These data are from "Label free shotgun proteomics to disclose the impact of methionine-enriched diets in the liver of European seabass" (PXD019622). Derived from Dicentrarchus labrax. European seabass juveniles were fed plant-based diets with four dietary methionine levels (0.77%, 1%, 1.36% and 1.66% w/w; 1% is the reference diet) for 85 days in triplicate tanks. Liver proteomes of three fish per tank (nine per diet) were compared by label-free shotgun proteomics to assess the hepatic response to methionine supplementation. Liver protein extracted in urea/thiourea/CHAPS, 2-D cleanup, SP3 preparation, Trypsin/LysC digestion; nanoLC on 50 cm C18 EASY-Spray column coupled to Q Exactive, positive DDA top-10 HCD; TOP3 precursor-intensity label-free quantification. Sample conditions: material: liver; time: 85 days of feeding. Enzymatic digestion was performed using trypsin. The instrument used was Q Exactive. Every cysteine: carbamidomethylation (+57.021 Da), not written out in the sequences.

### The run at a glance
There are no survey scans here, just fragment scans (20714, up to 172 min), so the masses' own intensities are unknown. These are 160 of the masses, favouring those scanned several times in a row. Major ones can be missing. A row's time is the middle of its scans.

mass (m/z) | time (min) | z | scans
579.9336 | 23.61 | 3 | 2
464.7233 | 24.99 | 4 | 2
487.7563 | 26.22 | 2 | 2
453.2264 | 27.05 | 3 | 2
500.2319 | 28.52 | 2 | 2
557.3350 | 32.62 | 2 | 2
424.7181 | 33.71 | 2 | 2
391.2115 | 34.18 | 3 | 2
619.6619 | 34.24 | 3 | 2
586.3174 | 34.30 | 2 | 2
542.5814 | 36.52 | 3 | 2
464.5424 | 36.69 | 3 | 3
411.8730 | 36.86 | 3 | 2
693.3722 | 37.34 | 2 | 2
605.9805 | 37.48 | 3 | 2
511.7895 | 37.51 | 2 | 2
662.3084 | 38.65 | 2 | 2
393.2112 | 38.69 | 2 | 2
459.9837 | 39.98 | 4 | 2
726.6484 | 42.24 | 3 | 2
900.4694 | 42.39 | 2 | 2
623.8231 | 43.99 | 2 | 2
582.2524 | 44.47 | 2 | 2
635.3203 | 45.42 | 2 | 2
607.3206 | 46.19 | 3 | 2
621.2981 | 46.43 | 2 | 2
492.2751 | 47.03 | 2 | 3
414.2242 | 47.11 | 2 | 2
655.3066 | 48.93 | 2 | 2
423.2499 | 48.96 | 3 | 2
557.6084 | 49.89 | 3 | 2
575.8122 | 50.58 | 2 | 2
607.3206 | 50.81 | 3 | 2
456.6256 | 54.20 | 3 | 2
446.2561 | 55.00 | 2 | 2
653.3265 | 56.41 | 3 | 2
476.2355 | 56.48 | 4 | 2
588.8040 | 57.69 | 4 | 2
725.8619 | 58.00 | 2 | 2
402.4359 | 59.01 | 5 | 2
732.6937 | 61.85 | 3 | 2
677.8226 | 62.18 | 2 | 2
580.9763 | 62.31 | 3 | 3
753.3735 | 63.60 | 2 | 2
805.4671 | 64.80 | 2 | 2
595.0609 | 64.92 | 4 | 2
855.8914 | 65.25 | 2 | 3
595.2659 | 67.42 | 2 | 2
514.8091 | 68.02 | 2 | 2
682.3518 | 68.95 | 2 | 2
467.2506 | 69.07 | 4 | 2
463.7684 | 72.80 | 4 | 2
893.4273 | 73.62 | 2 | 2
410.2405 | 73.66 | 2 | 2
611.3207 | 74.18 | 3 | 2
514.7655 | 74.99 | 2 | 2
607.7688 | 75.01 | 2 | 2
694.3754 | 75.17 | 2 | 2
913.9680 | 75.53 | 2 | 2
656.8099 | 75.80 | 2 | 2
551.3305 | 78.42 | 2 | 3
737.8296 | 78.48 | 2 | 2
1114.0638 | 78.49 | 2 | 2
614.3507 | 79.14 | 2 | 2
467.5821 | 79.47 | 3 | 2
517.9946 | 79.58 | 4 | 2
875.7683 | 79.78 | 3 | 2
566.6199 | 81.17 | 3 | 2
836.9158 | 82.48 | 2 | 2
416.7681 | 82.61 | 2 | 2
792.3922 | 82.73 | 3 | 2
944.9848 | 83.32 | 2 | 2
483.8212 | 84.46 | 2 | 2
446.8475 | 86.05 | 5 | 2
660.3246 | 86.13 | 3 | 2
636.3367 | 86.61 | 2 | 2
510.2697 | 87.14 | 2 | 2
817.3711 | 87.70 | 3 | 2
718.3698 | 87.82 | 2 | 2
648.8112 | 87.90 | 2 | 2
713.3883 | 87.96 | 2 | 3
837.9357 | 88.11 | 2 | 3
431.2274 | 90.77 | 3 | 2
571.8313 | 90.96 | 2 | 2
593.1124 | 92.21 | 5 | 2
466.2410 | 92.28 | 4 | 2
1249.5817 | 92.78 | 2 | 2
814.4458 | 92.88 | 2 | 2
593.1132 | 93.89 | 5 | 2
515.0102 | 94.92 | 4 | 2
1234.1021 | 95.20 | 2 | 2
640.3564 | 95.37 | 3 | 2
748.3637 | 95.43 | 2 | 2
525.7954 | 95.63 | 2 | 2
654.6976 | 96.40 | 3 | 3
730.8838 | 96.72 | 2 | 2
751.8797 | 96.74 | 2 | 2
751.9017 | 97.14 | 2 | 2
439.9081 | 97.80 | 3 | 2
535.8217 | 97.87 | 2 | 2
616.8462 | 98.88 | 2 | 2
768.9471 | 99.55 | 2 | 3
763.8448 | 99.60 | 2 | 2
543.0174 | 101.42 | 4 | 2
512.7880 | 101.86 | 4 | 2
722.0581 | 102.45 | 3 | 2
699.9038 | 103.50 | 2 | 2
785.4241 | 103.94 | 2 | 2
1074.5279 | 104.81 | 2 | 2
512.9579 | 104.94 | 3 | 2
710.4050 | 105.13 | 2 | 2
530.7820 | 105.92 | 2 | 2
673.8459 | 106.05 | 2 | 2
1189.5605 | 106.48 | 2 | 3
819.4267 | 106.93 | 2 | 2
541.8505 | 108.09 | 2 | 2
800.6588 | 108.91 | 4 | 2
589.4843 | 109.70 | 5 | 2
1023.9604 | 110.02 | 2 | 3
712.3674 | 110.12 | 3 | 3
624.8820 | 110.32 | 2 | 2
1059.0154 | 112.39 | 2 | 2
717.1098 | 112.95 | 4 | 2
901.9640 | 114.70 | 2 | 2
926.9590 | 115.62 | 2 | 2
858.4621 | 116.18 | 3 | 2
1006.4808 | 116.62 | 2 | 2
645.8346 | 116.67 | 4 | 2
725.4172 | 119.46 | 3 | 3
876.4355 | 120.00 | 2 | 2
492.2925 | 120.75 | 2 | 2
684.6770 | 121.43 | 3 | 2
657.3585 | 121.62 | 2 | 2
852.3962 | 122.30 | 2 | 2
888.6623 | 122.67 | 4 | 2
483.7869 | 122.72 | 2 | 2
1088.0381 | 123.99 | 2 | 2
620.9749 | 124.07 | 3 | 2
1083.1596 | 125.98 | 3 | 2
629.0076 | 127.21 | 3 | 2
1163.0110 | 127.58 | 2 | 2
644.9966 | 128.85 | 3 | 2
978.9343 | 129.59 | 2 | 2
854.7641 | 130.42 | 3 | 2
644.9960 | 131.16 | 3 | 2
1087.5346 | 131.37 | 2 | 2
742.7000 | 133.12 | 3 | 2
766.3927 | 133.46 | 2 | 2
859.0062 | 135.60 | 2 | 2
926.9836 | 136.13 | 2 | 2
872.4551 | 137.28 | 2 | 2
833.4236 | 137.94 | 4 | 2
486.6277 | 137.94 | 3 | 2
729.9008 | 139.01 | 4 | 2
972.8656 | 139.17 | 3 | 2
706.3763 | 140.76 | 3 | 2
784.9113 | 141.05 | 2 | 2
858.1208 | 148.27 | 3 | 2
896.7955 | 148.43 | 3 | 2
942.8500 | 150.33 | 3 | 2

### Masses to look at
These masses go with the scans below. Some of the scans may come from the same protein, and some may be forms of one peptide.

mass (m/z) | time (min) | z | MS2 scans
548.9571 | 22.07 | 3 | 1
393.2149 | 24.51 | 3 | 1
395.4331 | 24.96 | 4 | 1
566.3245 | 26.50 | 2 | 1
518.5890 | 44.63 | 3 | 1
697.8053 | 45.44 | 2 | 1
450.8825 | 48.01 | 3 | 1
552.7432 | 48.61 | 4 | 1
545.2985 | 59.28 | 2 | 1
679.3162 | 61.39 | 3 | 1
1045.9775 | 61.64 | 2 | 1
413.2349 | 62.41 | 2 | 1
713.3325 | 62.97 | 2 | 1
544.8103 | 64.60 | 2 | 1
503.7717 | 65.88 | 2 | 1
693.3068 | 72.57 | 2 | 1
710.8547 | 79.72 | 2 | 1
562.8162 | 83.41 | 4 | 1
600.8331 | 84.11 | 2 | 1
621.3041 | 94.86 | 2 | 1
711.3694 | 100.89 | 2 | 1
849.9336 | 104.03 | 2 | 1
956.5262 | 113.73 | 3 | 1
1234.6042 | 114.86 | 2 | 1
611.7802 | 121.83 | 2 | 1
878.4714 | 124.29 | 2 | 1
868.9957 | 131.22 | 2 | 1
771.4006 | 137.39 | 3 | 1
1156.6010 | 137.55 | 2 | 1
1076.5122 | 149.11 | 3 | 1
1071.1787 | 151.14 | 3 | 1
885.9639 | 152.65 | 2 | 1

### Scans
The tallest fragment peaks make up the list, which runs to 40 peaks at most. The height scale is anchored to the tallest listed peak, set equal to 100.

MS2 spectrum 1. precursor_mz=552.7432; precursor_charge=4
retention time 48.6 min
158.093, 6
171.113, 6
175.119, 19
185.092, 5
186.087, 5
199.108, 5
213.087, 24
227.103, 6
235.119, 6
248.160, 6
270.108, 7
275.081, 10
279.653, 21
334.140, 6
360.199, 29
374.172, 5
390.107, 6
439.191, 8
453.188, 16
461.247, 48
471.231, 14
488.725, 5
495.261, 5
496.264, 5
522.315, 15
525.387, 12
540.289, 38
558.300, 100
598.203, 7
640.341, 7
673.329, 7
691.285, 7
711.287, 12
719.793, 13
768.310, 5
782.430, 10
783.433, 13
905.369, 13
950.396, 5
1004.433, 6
Likeliest peptide: NCDAHLGHVFDDGPDPTGQR
Estimated confidence: firm
Close rivals: none close
Source protein: Methionine-R-sulfoxide reductase B2, mitochondrial (armc3, A0A8C4NMI6)
Peak annotations: y5 (558.300) | y4 (461.247) | y5-H2O (540.289) | y3 (360.199) | internal PD (213.087) | y5^2 (279.653) | y1 (175.119) | b8^2 (453.188) | b13^2 (719.793) | b8 (905.369) | b6 (711.287) | b2 (275.081) | internal DGP (270.108) | b5 (598.203) | y6 (673.329) | b12^2 (691.285) | b3 (390.107) | internal LG (171.113) | y1-NH3 (158.093) | b9 (1004.433) | internal PT (199.108) | internal PD-CO (185.092) | b7 (768.310) | internal GQ (186.087)

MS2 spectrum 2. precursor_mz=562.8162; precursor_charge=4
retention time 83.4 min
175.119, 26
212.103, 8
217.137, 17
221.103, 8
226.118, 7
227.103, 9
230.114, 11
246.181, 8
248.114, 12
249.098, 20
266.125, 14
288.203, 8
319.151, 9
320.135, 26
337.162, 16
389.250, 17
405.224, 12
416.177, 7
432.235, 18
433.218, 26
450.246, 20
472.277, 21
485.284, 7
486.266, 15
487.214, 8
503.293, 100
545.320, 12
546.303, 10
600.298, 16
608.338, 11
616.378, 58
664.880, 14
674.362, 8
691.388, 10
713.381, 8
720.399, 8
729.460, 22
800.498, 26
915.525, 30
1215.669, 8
Likeliest peptide: QHALLQTQLGDKDALINTLR
Estimated confidence: firm
Close rivals: none close
Source protein: General vesicular transport factor p115 (uso1, A0A8C4F614)
Peak annotations: y4 (503.293) | y5 (616.378) | y8 (915.525) | b3-NH3 (320.135) | b4-NH3 (433.218) | y1 (175.119) | y7 (800.498) | y6 (729.460) | b4 (450.246) | b2-NH3 (249.098) | b4-H2O (432.235) | y3 (389.250) | b3 (337.162) | b2 (266.125) | y12^2 (664.880) | b2-H2O (248.114) | b5-H2O (545.320) | y11^2 (608.338) | internal QT (230.114) | b6 (691.388) | b5-NH3 (546.303) | b3-H2O (319.151) | y11 (1215.669) | y2 (288.203) | internal QT-H2O (212.103) | y13-NH3^2 (720.399) | b6-NH3 (674.362) | internal GDKD (416.177) | y4-H2O (485.284)

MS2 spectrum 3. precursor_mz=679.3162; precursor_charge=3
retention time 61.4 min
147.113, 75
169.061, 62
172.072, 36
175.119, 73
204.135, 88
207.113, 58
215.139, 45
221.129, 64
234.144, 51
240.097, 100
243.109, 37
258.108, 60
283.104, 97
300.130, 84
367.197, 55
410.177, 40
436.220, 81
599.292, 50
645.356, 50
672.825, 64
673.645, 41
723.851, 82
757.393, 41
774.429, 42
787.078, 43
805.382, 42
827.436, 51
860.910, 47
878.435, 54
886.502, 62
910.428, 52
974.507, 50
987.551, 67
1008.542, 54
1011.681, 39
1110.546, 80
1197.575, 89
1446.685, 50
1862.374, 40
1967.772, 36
Likeliest peptide: QGNQYTFSSIEREEYGK
Estimated confidence: firm
Close rivals: none close
Source protein: FACT complex subunit SSRP1 (ssrp1a, A0A8P4KRG3)
Peak annotations: b3-NH3 (283.104) | y10 (1197.575) | y2 (204.135) | b3 (300.130) | y9 (1110.546) | y1 (147.113) | y11^2 (672.825) | b2-NH3 (169.061) | y3 (367.197) | y7 (910.428) | y10^2 (599.292) | prec-NH3^3 (673.645) | b4-H2O (410.177)

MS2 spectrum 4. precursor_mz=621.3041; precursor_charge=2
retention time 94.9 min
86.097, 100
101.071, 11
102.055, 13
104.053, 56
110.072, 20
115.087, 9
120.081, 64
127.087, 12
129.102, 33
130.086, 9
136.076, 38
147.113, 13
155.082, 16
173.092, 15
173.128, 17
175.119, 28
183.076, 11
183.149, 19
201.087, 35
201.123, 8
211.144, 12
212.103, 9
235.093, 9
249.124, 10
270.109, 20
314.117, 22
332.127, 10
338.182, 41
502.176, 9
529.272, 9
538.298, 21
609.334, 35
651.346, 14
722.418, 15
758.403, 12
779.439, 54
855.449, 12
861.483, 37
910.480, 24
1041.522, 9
Likeliest peptide: EAMMGLASIYR
Estimated confidence: firm
Close rivals: none close
Source protein: PDS5 cohesin associated factor B (pds5b, A0A8C4FCS7)
Peak annotations: Imm-L/I (86.097) | Imm-M (104.053) | y7 (779.439) | y2 (338.182) | Imm-Y (136.076) | b2 (201.087) | y5 (609.334) | y1 (175.119) | y8 (910.480) | b3-H2O (314.117) | y4 (538.298) | internal SI-CO (173.128) | a2 (173.092) | y6 (722.418) | a1 (102.055) | b2-H2O (183.076) | b3 (332.127) | y9 (1041.522) | b5-H2O (502.176) | internal SI (201.123)

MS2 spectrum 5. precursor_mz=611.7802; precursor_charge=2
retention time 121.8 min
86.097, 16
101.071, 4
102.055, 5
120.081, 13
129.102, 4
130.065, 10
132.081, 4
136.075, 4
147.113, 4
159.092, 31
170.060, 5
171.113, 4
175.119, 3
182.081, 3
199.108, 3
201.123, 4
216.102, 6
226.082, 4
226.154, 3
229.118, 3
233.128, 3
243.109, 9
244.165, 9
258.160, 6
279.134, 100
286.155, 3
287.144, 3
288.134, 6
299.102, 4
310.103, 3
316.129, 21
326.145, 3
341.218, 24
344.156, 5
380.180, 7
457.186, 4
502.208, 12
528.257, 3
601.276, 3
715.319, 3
Likeliest peptide: WEWVNQTPY
Estimated confidence: firm
Close rivals: none close
Source protein: C-type lectin domain-containing protein (LOC127359033, A0A8P4KMY6)
Peak annotations: y2 (279.134) | Imm-W (159.092) | b2 (316.129) | b3 (502.208) | internal NQ (243.109) | y3 (380.180) | a2 (288.134) | internal WV-CO (258.160) | Imm-E (102.055) | internal NQT (344.156) | Imm-Q (101.071) | Imm-Y (136.075) | internal TP-CO (171.113) | b4 (601.276) | internal NQT-H2O (326.145) | internal TP (199.108) | b5 (715.319) | internal WV (286.155) | y1 (182.081) | internal WVNQ (528.257)

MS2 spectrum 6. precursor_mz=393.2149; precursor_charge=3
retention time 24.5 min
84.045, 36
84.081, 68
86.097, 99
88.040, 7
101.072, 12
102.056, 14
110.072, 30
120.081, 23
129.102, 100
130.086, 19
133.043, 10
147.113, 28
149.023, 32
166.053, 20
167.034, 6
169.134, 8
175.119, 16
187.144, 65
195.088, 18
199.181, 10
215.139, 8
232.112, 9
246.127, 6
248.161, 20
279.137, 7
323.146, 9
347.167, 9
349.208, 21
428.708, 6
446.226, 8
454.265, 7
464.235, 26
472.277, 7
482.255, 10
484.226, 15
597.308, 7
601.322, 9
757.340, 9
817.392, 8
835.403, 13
Likeliest peptide: TLKEELDTTK
Estimated confidence: firm
Close rivals: none close
Source protein: Endoplasmic reticulum transmembrane protein (bcap31, A0A8P4G088)
Peak annotations: y1-H2O (129.102) | Imm-L/I (86.097) | Imm-K-NH3 (84.081) | a2 (187.144) | Imm-E-H2O (84.045) | y1 (147.113) | y4 (464.235) | y3 (349.208) | y2 (248.161) | y1-NH3 (130.086) | Imm-E (102.056) | y7 (835.403) | y8^2 (482.255) | b5 (601.322) | y4-H2O (446.226) | y7-H2O (817.392) | b2 (215.139) | Imm-D (88.040) | b4-H2O (454.265) | b4 (472.277) | y7^3 (279.137)

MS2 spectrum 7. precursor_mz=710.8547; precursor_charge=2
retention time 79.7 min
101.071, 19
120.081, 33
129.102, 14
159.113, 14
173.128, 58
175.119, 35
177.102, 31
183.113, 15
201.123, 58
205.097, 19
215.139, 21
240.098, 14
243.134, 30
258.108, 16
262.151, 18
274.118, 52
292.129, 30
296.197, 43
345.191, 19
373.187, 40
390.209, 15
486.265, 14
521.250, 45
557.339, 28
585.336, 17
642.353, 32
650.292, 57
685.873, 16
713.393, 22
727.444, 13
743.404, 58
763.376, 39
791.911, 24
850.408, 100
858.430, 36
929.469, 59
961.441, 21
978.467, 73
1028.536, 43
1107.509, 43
Likeliest peptide: ISLEQSLEMQSR
Estimated confidence: good
Close rivals: none close
Source protein: Serine hydrolase like (A0A8C4GNX5)
Peak annotations: y7 (850.408) | y8 (978.467) | b2 (201.123) | a2 (173.128) | y5 (650.292) | y4 (521.250) | b3-H2O (296.197) | y9 (1107.509) | y3-NH3 (373.187) | y6 (763.376) | y1 (175.119) | internal LE (243.134) | y8-NH3 (961.441) | internal LE-CO (215.139) | Imm-Q (101.071) | y2 (262.151) | internal EQ (258.108) | b2-H2O (183.113) | y3 (390.209) | internal EQ-H2O (240.098)

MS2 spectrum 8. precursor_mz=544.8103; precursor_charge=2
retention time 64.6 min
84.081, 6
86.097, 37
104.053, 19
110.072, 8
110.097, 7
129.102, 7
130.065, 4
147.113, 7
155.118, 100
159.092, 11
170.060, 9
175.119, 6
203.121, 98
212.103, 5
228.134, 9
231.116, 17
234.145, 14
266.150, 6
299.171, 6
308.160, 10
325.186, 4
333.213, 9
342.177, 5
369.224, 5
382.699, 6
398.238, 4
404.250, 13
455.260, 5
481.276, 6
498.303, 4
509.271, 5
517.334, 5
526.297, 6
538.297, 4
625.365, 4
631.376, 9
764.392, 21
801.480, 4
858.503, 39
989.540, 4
Likeliest peptide: VMGGINLAVSK
Estimated confidence: firm
Close rivals: none close
Source protein: LA-Hbalpha1 (A0A1L6UZZ9)
Peak annotations: a2 (203.121) | y9 (858.503) | Imm-L/I (86.097) | Imm-M (104.053) | b2 (231.116) | y2 (234.145) | y4 (404.250) | internal IN (228.134) | y3 (333.213) | y6 (631.376) | y1-H2O (129.102) | y1 (147.113) | internal NLA (299.171) | Imm-K-NH3 (84.081) | y5 (517.334) | internal GGIN (342.177) | y10 (989.540) | internal GINL (398.238) | y8 (801.480)

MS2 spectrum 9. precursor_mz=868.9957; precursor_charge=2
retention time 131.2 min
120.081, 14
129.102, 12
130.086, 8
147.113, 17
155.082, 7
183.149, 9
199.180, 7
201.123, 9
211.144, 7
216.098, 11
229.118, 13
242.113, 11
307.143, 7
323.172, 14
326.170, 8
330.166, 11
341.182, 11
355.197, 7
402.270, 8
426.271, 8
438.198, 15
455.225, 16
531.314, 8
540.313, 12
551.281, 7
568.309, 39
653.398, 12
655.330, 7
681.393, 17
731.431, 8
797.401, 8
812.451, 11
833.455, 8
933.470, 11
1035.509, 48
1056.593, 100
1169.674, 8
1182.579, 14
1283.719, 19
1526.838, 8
Likeliest peptide: IPGSVNIPLDTVEAALK
Estimated confidence: firm
Close rivals: none close
Source protein: Rhodanese domain-containing protein (tstd1, A0A8P4GGM2)
Peak annotations: y10 (1056.593) | b6 (568.309) | y12 (1283.719) | y1 (147.113) | b7 (681.393) | internal PGSVN (455.225) | internal LD (229.118) | a6 (540.313) | a7 (653.398) | y1-H2O (129.102) | internal PGSV (341.182) | y16^2 (812.451) | internal PGS (242.113) | internal LDT (330.166) | a2 (183.149) | internal TV (201.123) | y11 (1169.674) | y15 (1526.838) | y5 (531.314) | y7 (731.431) | y4 (402.270) | internal PLD (326.170) | y1-NH3 (130.086) | internal PG (155.082) | b6-NH3 (551.281) | b2 (211.144) | internal PLDTVE (655.330) | b4 (355.197)

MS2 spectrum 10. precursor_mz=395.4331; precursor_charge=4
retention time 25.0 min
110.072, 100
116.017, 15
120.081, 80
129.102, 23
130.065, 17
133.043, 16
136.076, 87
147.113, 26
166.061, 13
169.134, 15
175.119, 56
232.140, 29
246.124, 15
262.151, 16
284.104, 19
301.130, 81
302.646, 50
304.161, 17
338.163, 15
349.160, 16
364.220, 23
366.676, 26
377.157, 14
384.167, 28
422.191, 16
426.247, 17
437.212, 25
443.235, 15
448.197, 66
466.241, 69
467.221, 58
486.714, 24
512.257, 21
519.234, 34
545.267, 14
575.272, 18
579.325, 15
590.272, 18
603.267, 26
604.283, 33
Likeliest peptide: YHFAAQEGAHYER
Estimated confidence: firm
Close rivals: none close
Source protein: CWF19-like protein 1 (cwf19l1, A0A8C4HAU5)
Peak annotations: Imm-H (110.072) | Imm-Y (136.076) | b2 (301.130) | Imm-F (120.081) | b3 (448.197) | y3 (467.221) | y1 (175.119) | y4^2 (302.646) | b4 (519.234) | y4 (604.283) | y6^2 (366.676) | y8-NH3^2 (486.714) | b5 (590.272) | y2 (304.161) | y7-H2O^2 (422.191) | y5^2 (338.163)

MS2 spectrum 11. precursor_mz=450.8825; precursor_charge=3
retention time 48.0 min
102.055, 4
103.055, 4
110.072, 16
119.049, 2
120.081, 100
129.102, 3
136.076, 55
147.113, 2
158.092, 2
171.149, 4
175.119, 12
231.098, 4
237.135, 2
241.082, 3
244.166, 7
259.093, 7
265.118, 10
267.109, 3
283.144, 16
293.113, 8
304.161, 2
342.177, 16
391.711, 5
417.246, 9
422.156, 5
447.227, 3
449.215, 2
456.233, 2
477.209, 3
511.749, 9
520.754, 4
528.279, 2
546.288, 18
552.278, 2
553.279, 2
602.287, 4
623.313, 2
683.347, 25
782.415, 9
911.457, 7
Likeliest peptide: FYEEVHELER
Estimated confidence: firm
Close rivals: none close
Source protein: Nucleosome assembly protein 1-like 1 (nap1l1, A0A8C4DS60)
Peak annotations: Imm-F (120.081) | Imm-Y (136.076) | y5 (683.347) | y4 (546.288) | a2 (283.144) | Imm-H (110.072) | y5^2 (342.177) | y1 (175.119) | internal YE-CO (265.118) | y3 (417.246) | y6 (782.415) | y8-H2O^2 (511.749) | internal YE (293.113) | y7 (911.457) | internal EE (259.093) | internal YEE (422.156) | y6^2 (391.711) | y9^2 (602.287) | internal EE-CO (231.098) | Imm-E (102.055) | y8^2 (520.754) | y7-H2O^2 (447.227) | internal HE (267.109) | internal EE-H2O (241.082) | y2 (304.161) | y4-H2O (528.279) | internal VH (237.135) | y1-NH3 (158.092) | y7^2 (456.233)

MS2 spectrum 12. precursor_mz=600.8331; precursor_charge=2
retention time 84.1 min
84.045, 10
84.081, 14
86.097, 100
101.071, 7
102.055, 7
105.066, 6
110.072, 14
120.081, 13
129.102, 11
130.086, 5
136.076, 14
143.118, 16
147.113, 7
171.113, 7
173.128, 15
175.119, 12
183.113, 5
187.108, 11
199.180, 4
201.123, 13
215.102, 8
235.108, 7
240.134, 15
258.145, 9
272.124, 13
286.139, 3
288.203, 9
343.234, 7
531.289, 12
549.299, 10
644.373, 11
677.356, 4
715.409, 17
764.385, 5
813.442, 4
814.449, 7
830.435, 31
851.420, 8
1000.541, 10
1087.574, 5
Likeliest peptide: LSGIDAINEIR
Estimated confidence: firm
Close rivals: none close
Source protein: Dual specificity protein phosphatase 23 (dusp23b, A0A8P4JXR9)
Peak annotations: Imm-L/I (86.097) | y7 (830.435) | y6 (715.409) | internal GI-CO (143.118) | a2 (173.128) | b3-H2O (240.134) | b2 (201.123) | y4 (531.289) | y1 (175.119) | y5 (644.373) | y9 (1000.541) | Imm-E-H2O (84.045) | b3 (258.145) | y2 (288.203) | Imm-E (102.055) | internal GI (171.113) | y10 (1087.574) | b2-H2O (183.113) | internal GID (286.139)

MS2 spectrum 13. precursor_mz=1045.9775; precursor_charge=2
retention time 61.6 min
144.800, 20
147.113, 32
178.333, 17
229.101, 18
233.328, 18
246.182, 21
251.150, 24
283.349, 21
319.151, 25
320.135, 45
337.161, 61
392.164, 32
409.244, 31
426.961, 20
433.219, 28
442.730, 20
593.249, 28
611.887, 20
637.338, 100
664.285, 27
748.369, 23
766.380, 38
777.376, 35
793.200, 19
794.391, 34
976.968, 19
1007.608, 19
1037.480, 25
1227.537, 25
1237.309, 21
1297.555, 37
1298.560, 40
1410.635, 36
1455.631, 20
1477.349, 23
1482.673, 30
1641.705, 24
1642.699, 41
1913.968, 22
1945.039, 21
Likeliest peptide: QAHLCALAANCDEPMYVK
Estimated confidence: firm
Close rivals: none close
Source protein: 40S ribosomal protein S12 (A0A8C4EGQ0)
Peak annotations: y5 (637.338) | b3 (337.161) | b3-NH3 (320.135) | y14 iso1 (1642.699) | y11 iso1 (1298.560) | y6 (766.380) | y11 (1297.555) | y12 (1410.635) | b7-NH3 (777.376) | b7 (794.391) | y1 (147.113) | internal PMY (392.164) | y3 (409.244) | b5-NH3 (593.249) | b4-NH3 (433.219) | b6-NH3 (664.285) | b3-H2O (319.151) | y14 (1641.705) | internal HL (251.150) | y6-H2O (748.369) | y2 (246.182) | internal PM (229.101)

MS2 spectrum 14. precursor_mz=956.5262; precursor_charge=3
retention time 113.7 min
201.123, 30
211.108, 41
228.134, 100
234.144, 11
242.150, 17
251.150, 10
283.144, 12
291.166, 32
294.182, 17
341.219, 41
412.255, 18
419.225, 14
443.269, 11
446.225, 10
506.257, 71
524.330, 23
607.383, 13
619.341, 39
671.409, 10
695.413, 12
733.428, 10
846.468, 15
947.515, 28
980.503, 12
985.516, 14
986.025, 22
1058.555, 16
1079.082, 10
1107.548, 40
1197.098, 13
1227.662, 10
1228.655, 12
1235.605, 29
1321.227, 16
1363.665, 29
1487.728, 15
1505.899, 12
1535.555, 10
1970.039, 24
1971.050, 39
Likeliest peptide: VQLATSLGKPPVSLLQQCTNILSQGSK
Estimated confidence: firm
Close rivals: none close
Source protein: General vesicular transport factor p115 (uso1, A0A8C4F614)
Peak annotations: b2 (228.134) | y5 (506.257) | b2-NH3 (211.108) | b3 (341.219) | y10 (1107.548) | y18 iso1 (1971.050) | y6 (619.341) | y3 (291.166) | internal SL (201.123) | y12 (1363.665) | y11 (1235.605) | y9 (947.515) | y18 (1970.039) | y18^2 iso1 (986.025) | b4 (412.255) | internal PPV (294.182) | internal QL (242.150) | y8 (846.468) | y18^2 (985.516) | y4 (419.225) | internal PPVSLL (607.383) | b7-H2O (695.413) | y23^2 (1228.655) | y2 (234.144)

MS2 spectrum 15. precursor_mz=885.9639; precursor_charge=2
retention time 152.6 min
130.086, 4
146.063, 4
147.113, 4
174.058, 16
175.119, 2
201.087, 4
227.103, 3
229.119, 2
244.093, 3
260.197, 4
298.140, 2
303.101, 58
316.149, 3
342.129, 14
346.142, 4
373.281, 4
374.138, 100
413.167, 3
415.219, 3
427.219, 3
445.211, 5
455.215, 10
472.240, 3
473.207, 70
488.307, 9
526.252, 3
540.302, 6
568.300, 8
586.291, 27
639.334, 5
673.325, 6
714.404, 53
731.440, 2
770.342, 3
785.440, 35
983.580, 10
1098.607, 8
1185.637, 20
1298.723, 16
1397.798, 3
Likeliest peptide: (+42.01)-MEAVLSDVVAPEDLLK
Estimated confidence: firm
Close rivals: none close
Source protein: Mitochondrial fission 1 protein (fis1, A0A8C4E189)
Peak annotations: b3 (374.138) | b4 (473.207) | b2 (303.101) | y6 (714.404) | y7 (785.440) | b5 (586.291) | y11 (1185.637) | y12 (1298.723) | b1 (174.058) | internal PED (342.129) | y9 (983.580) | internal PEDL (455.215) | y4 (488.307) | internal PEDLL (568.300) | y10 (1098.607) | b6 (673.325) | a4 (445.211) | y1 (147.113) | internal EA (201.087) | a1 (146.063) | y3 (373.281) | y2 (260.197) | a3 (346.142) | y1-NH3 (130.086) | internal VLSD (415.219) | internal PE (227.103) | internal LSD (316.149) | y13 (1397.798) | internal APED (413.167) | b7-H2O (770.342) | internal APE (298.140) | internal DL (229.119)

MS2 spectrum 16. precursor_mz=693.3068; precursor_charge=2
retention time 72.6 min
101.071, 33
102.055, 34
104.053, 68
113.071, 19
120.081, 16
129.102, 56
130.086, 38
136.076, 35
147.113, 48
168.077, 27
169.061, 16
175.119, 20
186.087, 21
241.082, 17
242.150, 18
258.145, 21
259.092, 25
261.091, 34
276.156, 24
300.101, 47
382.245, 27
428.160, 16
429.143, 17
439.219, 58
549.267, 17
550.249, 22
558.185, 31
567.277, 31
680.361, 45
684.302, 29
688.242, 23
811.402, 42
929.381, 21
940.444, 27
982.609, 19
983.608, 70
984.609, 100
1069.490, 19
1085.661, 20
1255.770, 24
Likeliest peptide: QGMEEMLQYEK
Estimated confidence: firm
Close rivals: none close
Source protein: Serine hydrolase like (A0A8C4GNX5)
Peak annotations: Imm-M (104.053) | y3 (439.219) | y1-H2O (129.102) | y1 (147.113) | b3-NH3 (300.101) | y5 (680.361) | y6 (811.402) | y1-NH3 (130.086) | Imm-Y (136.076) | Imm-E (102.055) | internal ME (261.091) | a1 (101.071) | b5-NH3 (558.185) | y4 (567.277) | prec-H2O^2 (684.302) | y7 (940.444) | b2-H2O (168.077) | internal EE (259.092) | y2 (276.156) | b6-H2O (688.242) | y4-NH3 (550.249) | b8-H2O (929.381) | y2-H2O (258.145) | b2 (186.087) | y8 (1069.490) | internal LQ (242.150) | b4-NH3 (429.143) | y4-H2O (549.267) | internal EE-H2O (241.082) | b2-NH3 (169.061) | b4-H2O (428.160)

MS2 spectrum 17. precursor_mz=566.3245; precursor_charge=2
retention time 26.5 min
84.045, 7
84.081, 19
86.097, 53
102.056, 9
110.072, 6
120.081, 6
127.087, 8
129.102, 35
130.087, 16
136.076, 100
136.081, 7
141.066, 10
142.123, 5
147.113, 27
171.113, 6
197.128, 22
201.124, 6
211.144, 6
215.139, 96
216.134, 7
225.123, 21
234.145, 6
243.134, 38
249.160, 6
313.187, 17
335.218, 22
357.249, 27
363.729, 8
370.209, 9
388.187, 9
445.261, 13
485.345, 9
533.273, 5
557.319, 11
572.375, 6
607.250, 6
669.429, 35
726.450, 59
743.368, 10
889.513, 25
Likeliest peptide: ELYGPSKPLK
Estimated confidence: firm
Close rivals: none close
Source protein: adenosylhomocysteinase (ahcy, A0A8C4GPH7)
Peak annotations: Imm-Y (136.076) | a2 (215.139) | y7 (726.450) | Imm-L/I (86.097) | b2 (243.134) | y6 (669.429) | y1-H2O (129.102) | y3 (357.249) | y1 (147.113) | y8 (889.513) | y6^2 (335.218) | b2-H2O (225.123) | Imm-K-NH3 (84.081) | internal PSK (313.187) | y1-NH3 (130.087) | y8^2 (445.261) | prec-H2O^2 (557.319) | b3-H2O (388.187) | internal GPSK (370.209) | a1 (102.056) | y4 (485.345) | y7^2 (363.729) | Imm-E-H2O (84.045) | internal SK (216.134) | y5 (572.375) | internal PL (211.144)

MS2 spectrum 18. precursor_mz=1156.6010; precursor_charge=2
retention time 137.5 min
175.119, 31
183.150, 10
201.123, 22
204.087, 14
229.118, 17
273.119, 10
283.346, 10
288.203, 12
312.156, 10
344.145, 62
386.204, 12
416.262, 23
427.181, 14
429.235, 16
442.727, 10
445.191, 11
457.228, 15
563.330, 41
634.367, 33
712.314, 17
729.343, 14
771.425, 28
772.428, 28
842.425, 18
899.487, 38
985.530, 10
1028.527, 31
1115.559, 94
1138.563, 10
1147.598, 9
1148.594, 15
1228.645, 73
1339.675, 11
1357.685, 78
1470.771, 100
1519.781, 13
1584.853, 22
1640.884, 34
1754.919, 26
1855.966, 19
Likeliest peptide: IDDLTNGLLELSEQHAFQLR
Estimated confidence: firm
Close rivals: none close
Source protein: LA-Hbalpha1 (A0A1L6UZZ9)
Peak annotations: y12 (1470.771) | y9 (1115.559) | y11 (1357.685) | y10 (1228.645) | b3 (344.145) | y4 (563.330) | y7 (899.487) | y14 (1640.884) | y5 (634.367) | y1 (175.119) | y8 (1028.527) | y6 iso1 (772.428) | y6 (771.425) | y15 (1754.919) | y3 (416.262) | a2 (201.123) | y16 (1855.966) | b8 (842.425) | b7-NH3 (712.314) | b2 (229.118) | a4 (429.235) | b4 (457.228) | b7 (729.343) | y2 (288.203) | internal LTNG (386.204) | y11-H2O (1339.675) | internal DDLT (445.191) | internal TNG (273.119) | prec-H2O^2 (1147.598)

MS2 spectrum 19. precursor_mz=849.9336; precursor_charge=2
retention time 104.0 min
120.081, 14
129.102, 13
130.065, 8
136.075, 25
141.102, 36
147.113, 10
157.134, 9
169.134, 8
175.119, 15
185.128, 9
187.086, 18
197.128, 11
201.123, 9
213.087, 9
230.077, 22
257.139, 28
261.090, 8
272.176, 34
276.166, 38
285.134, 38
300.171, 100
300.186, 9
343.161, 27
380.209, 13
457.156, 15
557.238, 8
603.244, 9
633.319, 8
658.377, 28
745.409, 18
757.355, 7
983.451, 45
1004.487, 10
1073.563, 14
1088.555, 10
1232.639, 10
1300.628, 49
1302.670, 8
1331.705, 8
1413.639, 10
Likeliest peptide: LWVPDDEVSPETLAK
Estimated confidence: good
Close rivals: none close
Source protein: PDS5 cohesin associated factor B (pds5b, A0A8C4FCS7)
Peak annotations: b2 (300.171) | y12 (1300.628) | a2 (272.176) | y6 (658.377) | y7 (745.409) | internal PDDE (457.156) | y1-H2O (129.102) | y10 (1088.555) | y1 (147.113) | y2-NH3 (201.123)

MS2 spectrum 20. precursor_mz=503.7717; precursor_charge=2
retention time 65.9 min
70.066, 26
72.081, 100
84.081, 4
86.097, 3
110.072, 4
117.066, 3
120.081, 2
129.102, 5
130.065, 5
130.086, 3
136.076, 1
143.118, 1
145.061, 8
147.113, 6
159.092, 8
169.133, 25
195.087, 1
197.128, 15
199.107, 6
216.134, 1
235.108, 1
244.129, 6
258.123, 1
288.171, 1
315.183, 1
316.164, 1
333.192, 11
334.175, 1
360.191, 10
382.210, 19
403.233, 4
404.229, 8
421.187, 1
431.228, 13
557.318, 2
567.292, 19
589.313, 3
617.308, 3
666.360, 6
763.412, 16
Likeliest peptide: SGVPVYAWK
Estimated confidence: firm
Close rivals: none close
Source protein: adenosylhomocysteinase (ahcy, A0A8C4GPH7)
Peak annotations: Imm-V (72.081) | Imm-P (70.066) | internal VP-CO (169.133) | y4 (567.292) | y6^2 (382.210) | y6 (763.412) | internal VP (197.128) | internal PVYA (431.228) | y2 (333.192) | internal PVY (360.191) | b2 (145.061) | y3 (404.229) | Imm-W (159.092) | y1 (147.113) | b3 (244.129) | y5 (666.360) | y1-H2O (129.102) | Imm-K-NH3 (84.081) | y1-NH3 (130.086) | internal PVYAW (617.308) | a2 (117.066) | internal YA (235.108) | internal YAW (421.187) | a3 (216.134) | internal VYA (334.175) | internal AW (258.123) | Imm-Y (136.076) | y2-H2O (315.183) | y2-NH3 (316.164)

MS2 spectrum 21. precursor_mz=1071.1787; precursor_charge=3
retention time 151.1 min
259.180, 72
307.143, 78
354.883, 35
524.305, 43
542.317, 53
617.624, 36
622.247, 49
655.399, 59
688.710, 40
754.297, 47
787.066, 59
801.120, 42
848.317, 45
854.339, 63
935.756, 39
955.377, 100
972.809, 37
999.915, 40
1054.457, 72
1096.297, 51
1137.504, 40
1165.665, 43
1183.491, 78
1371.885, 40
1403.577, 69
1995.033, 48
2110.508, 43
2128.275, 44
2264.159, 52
Likeliest peptide: VIVTEIDPINALQAAMEGYEVTTMDEACK
Estimated confidence: good
Close rivals: none close
Source protein: adenosylhomocysteinase (ahcy, A0A8C4GPH7)
Peak annotations: y8 (955.377) | y10 (1183.491) | y2 (307.143) | y9 (1054.457) | y12 (1403.577) | y7 (854.339) | b6 (655.399) | b5 (542.317) | y5 (622.247) | b5-H2O (524.305)

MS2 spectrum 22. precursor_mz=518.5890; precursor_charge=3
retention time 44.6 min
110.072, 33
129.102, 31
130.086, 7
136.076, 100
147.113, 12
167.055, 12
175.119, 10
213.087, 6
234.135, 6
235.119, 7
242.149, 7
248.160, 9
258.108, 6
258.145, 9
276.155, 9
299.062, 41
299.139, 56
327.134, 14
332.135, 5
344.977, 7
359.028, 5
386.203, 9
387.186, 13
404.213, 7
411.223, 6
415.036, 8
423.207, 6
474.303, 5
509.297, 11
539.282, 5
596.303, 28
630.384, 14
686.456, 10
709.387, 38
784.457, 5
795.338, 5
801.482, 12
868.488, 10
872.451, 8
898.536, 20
Likeliest peptide: KYMEENELLQEK
Estimated confidence: firm
Close rivals: none close
Source protein: Endoplasmic reticulum transmembrane protein (bcap31, A0A8P4G088)
Peak annotations: Imm-Y (136.076) | y1-H2O (129.102) | y5 (630.384) | y3-NH3 (387.186) | y1 (147.113) | y3-H2O (386.203) | y2-H2O (258.145) | y2 (276.155) | y1-NH3 (130.086) | y3 (404.213) | b3 (423.207) | b6 (795.338)

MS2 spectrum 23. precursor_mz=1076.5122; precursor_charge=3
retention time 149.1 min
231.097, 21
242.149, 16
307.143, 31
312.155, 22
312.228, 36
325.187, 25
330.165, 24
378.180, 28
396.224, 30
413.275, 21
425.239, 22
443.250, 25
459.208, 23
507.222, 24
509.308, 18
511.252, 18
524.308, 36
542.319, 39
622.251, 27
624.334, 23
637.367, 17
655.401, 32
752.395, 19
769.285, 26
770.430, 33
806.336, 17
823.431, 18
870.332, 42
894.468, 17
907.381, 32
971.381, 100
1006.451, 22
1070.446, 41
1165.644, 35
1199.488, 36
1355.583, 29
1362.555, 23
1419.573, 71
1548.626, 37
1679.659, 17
Relative to scan 21, the neutral mass is about 16.00 Da heavier. Shared peaks include scan 21's b5, b6, y2 and y5. Shifted by that mass: scan 21's y7 to 870.332, y8 to 971.381, y9 to 1070.446, y10 to 1199.488, y12 to 1419.573.
Likeliest peptide: VIVTEIDPINALQAAMEGYEVTTM(+15.99)DEACK
Estimated confidence: firm
Close rivals: none close
Source protein: adenosylhomocysteinase (ahcy, A0A8C4GPH7)
Peak annotations: y8 (971.381) | y12 (1419.573) | y7 (870.332) | y9 (1070.446) | b5 (542.319) | y13 (1548.626) | b3 (312.228) | y10 (1199.488) | b5-H2O (524.308) | b11 (1165.644) | b7 (770.430) | b6 (655.401) | y8-CH4SO (907.381) | y2 (307.143) | internal PINA (396.224) | y12-CH4SO (1355.583) | y3 (378.180) | y5 (622.251) | y6 (769.285) | internal PIN (325.187) | internal IVTE (443.250) | y4 (507.222) | internal VTE (330.165) | internal TEID (459.208) | y11 (1362.555) | internal VTE-H2O (312.155) | y9-CH4SO (1006.451) | b4 (413.275) | internal TE (231.097) | internal PINAL (509.308) | internal PINALQ (637.367) | y7-CH4SO (806.336) | y14 (1679.659) | internal LQ (242.149)

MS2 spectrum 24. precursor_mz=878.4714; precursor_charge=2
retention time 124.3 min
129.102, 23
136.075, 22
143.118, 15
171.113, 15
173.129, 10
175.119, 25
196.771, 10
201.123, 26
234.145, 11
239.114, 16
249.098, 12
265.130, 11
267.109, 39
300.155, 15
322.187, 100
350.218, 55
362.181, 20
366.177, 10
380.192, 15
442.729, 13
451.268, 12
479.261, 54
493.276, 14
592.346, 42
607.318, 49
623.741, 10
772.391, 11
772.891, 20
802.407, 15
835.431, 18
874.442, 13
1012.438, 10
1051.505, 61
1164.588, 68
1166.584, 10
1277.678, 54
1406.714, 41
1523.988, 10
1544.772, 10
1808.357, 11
Likeliest peptide: IVHEILSELDLGDFR
Estimated confidence: firm
Close rivals: none close
Source protein: histidine--tRNA ligase (hars, A0A8C4DQZ0)
Peak annotations: y2 (322.187) | y10 (1164.588) | y9 (1051.505) | b3 (350.218) | b4 (479.261) | y11 (1277.678) | y5 (607.318) | b5 (592.346) | y12 (1406.714) | internal HE (267.109) | internal LS (201.123) | y1 (175.119) | y13^2 iso1 (772.891) | internal HEI-H2O (362.181) | y7 (835.431) | internal HE-CO (239.114) | internal LG (171.113) | internal HEI (380.192) | internal LG-CO (143.118) | internal HEIL (493.276) | internal HE-H2O (249.098) | a4 (451.268) | y13^2 (772.391) | internal LS-CO (173.129) | internal VHE (366.177)

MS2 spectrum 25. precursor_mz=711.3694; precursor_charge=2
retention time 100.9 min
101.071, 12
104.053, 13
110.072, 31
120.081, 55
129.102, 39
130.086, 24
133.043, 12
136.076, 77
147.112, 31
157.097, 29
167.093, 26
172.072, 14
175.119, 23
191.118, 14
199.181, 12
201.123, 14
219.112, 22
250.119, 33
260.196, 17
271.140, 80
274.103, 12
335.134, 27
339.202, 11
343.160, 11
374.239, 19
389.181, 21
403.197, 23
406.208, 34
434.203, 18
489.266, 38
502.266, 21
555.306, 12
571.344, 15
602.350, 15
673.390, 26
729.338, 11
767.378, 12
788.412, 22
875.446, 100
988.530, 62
Likeliest peptide: unknown

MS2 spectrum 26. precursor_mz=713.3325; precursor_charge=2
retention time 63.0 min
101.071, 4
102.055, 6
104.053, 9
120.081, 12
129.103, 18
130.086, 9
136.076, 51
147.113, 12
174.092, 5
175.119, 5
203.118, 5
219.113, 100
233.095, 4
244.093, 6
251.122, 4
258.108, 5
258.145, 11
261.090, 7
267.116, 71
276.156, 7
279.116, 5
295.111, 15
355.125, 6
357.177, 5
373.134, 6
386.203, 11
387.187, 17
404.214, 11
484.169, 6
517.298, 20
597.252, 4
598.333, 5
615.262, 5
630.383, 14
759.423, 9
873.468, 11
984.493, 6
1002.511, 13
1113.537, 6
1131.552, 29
Against scan 22, the neutral mass is about 128.09 Da lighter. Shared peaks include that scan's y1, y2, y3 and y5. Shifted by that mass: scan 22's b3 to 295.111 (b2 here).
Likeliest peptide: YMEENELLQEK
Estimated confidence: firm
Close rivals: none close
Source protein: Endoplasmic reticulum transmembrane protein (bcap31, A0A8P4G088)
Peak annotations: a2 (267.116) | Imm-Y (136.076) | y9 (1131.552) | y4 (517.298) | y1-H2O (129.103) | y3-NH3 (387.187) | b2 (295.111) | y5 (630.383) | y8 (1002.511) | y1 (147.113) | y3 (404.214) | y2-H2O (258.145) | y3-H2O (386.203) | y7 (873.468) | y1-NH3 (130.086) | y6 (759.423) | Imm-M (104.053) | internal ME (261.090) | y2 (276.156) | y8-H2O (984.493) | internal EEN (373.134) | internal EN (244.093) | y9-H2O (1113.537) | Imm-E (102.055) | internal EEN-H2O (355.125) | internal NEL (357.177) | internal QE (258.108) | internal ME-CO (233.095) | Imm-Q (101.071)

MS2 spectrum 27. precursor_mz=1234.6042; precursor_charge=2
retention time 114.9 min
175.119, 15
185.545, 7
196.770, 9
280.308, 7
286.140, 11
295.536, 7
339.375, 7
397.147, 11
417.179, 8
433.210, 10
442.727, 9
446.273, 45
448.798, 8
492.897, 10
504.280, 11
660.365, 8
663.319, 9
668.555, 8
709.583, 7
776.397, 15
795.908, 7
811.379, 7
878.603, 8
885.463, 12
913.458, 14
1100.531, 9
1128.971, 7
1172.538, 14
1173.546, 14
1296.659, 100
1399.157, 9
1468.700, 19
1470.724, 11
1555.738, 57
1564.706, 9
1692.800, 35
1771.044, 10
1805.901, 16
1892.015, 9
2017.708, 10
Likeliest peptide: FVDGLMIHSGDPVNYYVDTAVR
Estimated confidence: good
Close rivals: none close
Source protein: DNA-(apurinic or apyrimidinic site) lyase (rps3, A0A8P4KTQ9)
Peak annotations: y11 (1296.659) | y14 (1555.738) | y4 (446.273) | y15 (1692.800) | y13 (1468.700) | y1 (175.119) | b7 (776.397) | b8 (913.458) | b11 iso1 (1173.546) | b11 (1172.538) | a8 (885.463) | internal DGL (286.140) | internal HSGD (397.147) | b6 (663.319) | y9 (1100.531) | y6 (660.365) | internal DGLM (417.179)

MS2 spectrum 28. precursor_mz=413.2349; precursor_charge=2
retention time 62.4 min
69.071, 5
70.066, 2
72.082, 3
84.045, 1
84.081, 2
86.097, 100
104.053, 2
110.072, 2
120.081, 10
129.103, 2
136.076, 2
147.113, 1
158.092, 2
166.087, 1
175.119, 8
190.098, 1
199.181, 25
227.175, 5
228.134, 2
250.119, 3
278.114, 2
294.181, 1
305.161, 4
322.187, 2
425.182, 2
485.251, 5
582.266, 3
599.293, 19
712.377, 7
Likeliest peptide: none found

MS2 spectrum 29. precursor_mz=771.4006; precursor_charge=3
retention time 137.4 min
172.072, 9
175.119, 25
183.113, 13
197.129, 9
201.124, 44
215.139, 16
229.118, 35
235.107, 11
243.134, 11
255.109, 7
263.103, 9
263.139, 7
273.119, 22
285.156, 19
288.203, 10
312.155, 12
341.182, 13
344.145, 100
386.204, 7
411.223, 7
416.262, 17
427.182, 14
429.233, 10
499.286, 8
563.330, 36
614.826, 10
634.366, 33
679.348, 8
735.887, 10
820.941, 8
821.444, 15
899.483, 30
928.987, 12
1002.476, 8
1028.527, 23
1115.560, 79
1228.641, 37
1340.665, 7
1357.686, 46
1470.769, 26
Same neutral mass as scan 18, in a different charge state and at about the same time. The peaks in common include scan 18's y4, y5, y7, y8, y9, y10, y11 and y12.
Likeliest peptide: IDDLTNGLLELSEQHAFQLR
Estimated confidence: firm
Close rivals: none close
Source protein: LA-Hbalpha1 (A0A1L6UZZ9)
Peak annotations: b3 (344.145) | y9 (1115.560) | y11 (1357.686) | a2 (201.124) | y10 (1228.641) | y4 (563.330) | b2 (229.118) | y5 (634.366) | y7 (899.483) | y12 (1470.769) | y1 (175.119) | y8 (1028.527) | internal TNG (273.119) | internal NGL (285.156) | y3 (416.262) | internal LT (215.139) | y14^2 iso1 (821.444) | internal LE (243.134) | y12^2 (735.887) | y10^2 (614.826) | y2 (288.203) | internal LT-H2O (197.129) | internal NG (172.072) | y14^2 (820.941) | y11^2 (679.348) | internal LTNG (386.204) | y11-NH3 (1340.665) | internal TNG-H2O (255.109)

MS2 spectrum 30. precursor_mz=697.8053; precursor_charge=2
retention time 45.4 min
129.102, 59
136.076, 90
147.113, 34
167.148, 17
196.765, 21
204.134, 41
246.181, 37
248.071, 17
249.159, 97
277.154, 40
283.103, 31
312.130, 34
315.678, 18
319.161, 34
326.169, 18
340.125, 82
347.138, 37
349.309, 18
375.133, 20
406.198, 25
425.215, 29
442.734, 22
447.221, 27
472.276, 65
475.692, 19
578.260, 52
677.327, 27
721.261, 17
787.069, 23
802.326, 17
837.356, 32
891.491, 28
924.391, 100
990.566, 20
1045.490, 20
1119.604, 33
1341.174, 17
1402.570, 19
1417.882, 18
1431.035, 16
Likeliest peptide: EGGGGISCVMQDGK
Estimated confidence: firm
Close rivals: none close
Source protein: Oxygen-dependent coproporphyrinogen-III oxidase, mitochondrial (cpox, A0A8P4G6V9)
Peak annotations: y8 (924.391) | b5-H2O (340.125) | y1-H2O (129.102) | y5 (578.260) | y2 (204.134) | internal SCV (347.138) | y1 (147.113) | y3 (319.161) | y7 (837.356) | b4-H2O (283.103) | y6 (677.327) | y4 (447.221) | internal MQD (375.133)

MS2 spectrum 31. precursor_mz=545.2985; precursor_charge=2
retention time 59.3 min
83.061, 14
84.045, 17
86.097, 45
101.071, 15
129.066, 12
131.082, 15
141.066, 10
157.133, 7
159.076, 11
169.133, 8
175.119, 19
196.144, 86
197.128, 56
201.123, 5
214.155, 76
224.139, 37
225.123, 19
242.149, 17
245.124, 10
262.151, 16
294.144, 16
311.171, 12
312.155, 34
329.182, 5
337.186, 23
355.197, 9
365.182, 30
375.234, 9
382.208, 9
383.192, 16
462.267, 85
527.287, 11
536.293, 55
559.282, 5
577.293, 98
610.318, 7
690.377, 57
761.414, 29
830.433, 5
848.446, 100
Likeliest peptide: QLSALDSISR
Estimated confidence: firm
Close rivals: none close
Source protein: C-type lectin domain-containing protein (LOC127359033, A0A8P4KMY6)
Peak annotations: y8 (848.446) | y5 (577.293) | y4 (462.267) | a2 (214.155) | y6 (690.377) | prec-H2O^2 (536.293) | Imm-L/I (86.097) | b2-H2O (224.139) | b3-NH3 (312.155) | y7 (761.414) | y1 (175.119) | b2-NH3 (225.123) | b2 (242.149) | Imm-Q-NH3 (84.045) | y2 (262.151) | b4-NH3 (383.192) | internal SA-CO (131.082) | a1 (101.071) | b3-H2O (311.171) | internal SA (159.076) | internal SA-H2O (141.066) | y2-NH3 (245.124) | y3 (375.234) | b4-H2O (382.208) | b6-H2O (610.318) | b3 (329.182) | y8-H2O (830.433) | y5-H2O (559.282) | internal LS (201.123)

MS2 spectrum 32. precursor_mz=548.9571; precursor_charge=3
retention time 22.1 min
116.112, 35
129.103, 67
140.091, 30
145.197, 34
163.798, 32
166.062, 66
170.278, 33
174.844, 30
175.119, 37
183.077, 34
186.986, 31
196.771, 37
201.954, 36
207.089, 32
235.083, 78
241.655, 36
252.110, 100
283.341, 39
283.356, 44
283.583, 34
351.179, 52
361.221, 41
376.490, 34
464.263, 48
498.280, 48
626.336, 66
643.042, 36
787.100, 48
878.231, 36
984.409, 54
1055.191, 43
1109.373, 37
Likeliest peptide: NHVILQENAQHVSR
Estimated confidence: firm
Close rivals: none close
Source protein: CWF19-like protein 1 (cwf19l1, A0A8C4HAU5)
Peak annotations: b2 (252.110) | b2-NH3 (235.083) | y5 (626.336) | b3 (351.179) | y4 (498.280) | b4 (464.263) | y3 (361.221) | y1 (175.119)

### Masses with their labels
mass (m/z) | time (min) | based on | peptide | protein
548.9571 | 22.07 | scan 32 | NHVILQENAQHVSR | cwf19l1
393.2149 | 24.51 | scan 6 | TLKEELDTTK | bcap31
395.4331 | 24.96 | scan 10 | YHFAAQEGAHYER | cwf19l1
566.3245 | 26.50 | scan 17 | ELYGPSKPLK | ahcy
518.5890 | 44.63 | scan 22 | KYMEENELLQEK | bcap31
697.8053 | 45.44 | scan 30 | EGGGGISCVMQDGK | cpox
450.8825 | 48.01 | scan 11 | FYEEVHELER | nap1l1
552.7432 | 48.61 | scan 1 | NCDAHLGHVFDDGPDPTGQR | armc3
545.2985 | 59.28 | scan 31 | QLSALDSISR | C-type lectin domain-containing protein (A0A8P4KMY6)
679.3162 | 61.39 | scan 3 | QGNQYTFSSIEREEYGK | ssrp1a
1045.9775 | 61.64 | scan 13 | QAHLCALAANCDEPMYVK | 40S ribosomal protein S12 (A0A8C4EGQ0)
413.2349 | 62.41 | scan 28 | unlabelled | -
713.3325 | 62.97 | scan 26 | YMEENELLQEK | bcap31
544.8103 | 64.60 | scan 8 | VMGGINLAVSK | LA-Hbalpha1 (A0A1L6UZZ9)
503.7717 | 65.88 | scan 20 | SGVPVYAWK | ahcy
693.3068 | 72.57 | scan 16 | QGMEEMLQYEK | Serine hydrolase like (A0A8C4GNX5)
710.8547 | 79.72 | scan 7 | ISLEQSLEMQSR | Serine hydrolase like (A0A8C4GNX5)
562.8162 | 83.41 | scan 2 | QHALLQTQLGDKDALINTLR | uso1
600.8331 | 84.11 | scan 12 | LSGIDAINEIR | dusp23b
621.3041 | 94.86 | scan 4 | EAMMGLASIYR | pds5b
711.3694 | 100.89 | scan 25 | unlabelled | -
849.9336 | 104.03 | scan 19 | LWVPDDEVSPETLAK | pds5b
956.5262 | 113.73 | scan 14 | VQLATSLGKPPVSLLQQCTNILSQGSK | uso1
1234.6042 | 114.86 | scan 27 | FVDGLMIHSGDPVNYYVDTAVR | rps3
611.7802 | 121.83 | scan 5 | WEWVNQTPY | C-type lectin domain-containing protein (A0A8P4KMY6)
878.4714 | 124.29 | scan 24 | IVHEILSELDLGDFR | hars
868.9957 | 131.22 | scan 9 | IPGSVNIPLDTVEAALK | tstd1
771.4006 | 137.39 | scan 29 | IDDLTNGLLELSEQHAFQLR | LA-Hbalpha1 (A0A1L6UZZ9)
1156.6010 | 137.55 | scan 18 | IDDLTNGLLELSEQHAFQLR | LA-Hbalpha1 (A0A1L6UZZ9)
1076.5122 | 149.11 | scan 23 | VIVTEIDPINALQAAMEGYEVTTM(+15.99)DEACK | ahcy
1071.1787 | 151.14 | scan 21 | VIVTEIDPINALQAAMEGYEVTTMDEACK | ahcy
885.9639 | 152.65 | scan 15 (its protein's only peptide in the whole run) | (+42.01)-MEAVLSDVVAPEDLLK | fis1 (rests on one peptide)

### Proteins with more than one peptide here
- Scans 2 and 14: 2 peptides of General vesicular transport factor p115 (uso1, A0A8C4F614). These scans cover residues 484-510 and 769-788 of its 972 residues.
- Scans 4 and 19: 2 peptides of PDS5 cohesin associated factor B (pds5b, A0A8C4FCS7). These scans cover residues 407-417 and 811-825 of its 1404 residues.
- Scans 5 and 31: 2 peptides of C-type lectin domain-containing protein (LOC127359033, A0A8P4KMY6). These scans cover residues 114-123 and 214-222 of its 278 residues.
- Scans 6, 22 and 26: 3 peptides of Endoplasmic reticulum transmembrane protein (bcap31, A0A8P4G088). These scans cover residues 148-159 and 190-199 of its 242 residues.
- Scans 7 and 16: 2 peptides of Serine hydrolase like (A0A8C4GNX5). These scans cover residues 161-171 and 235-246 of its 336 residues.
- Scans 8, 18 and 29: 2 peptides of LA-Hbalpha1 (A0A1L6UZZ9). These scans cover residues 64-94 of its 143 residues.
- Scans 10 and 32: 2 peptides of CWF19-like protein 1 (cwf19l1, A0A8C4HAU5). These scans cover residues 193-205 and 210-223 of its 559 residues.
- Scans 17, 20, 21 and 23: 3 peptides of adenosylhomocysteinase (ahcy, A0A8C4GPH7). These scans cover residues 37-46, 95-103 and 240-268 of its 433 residues.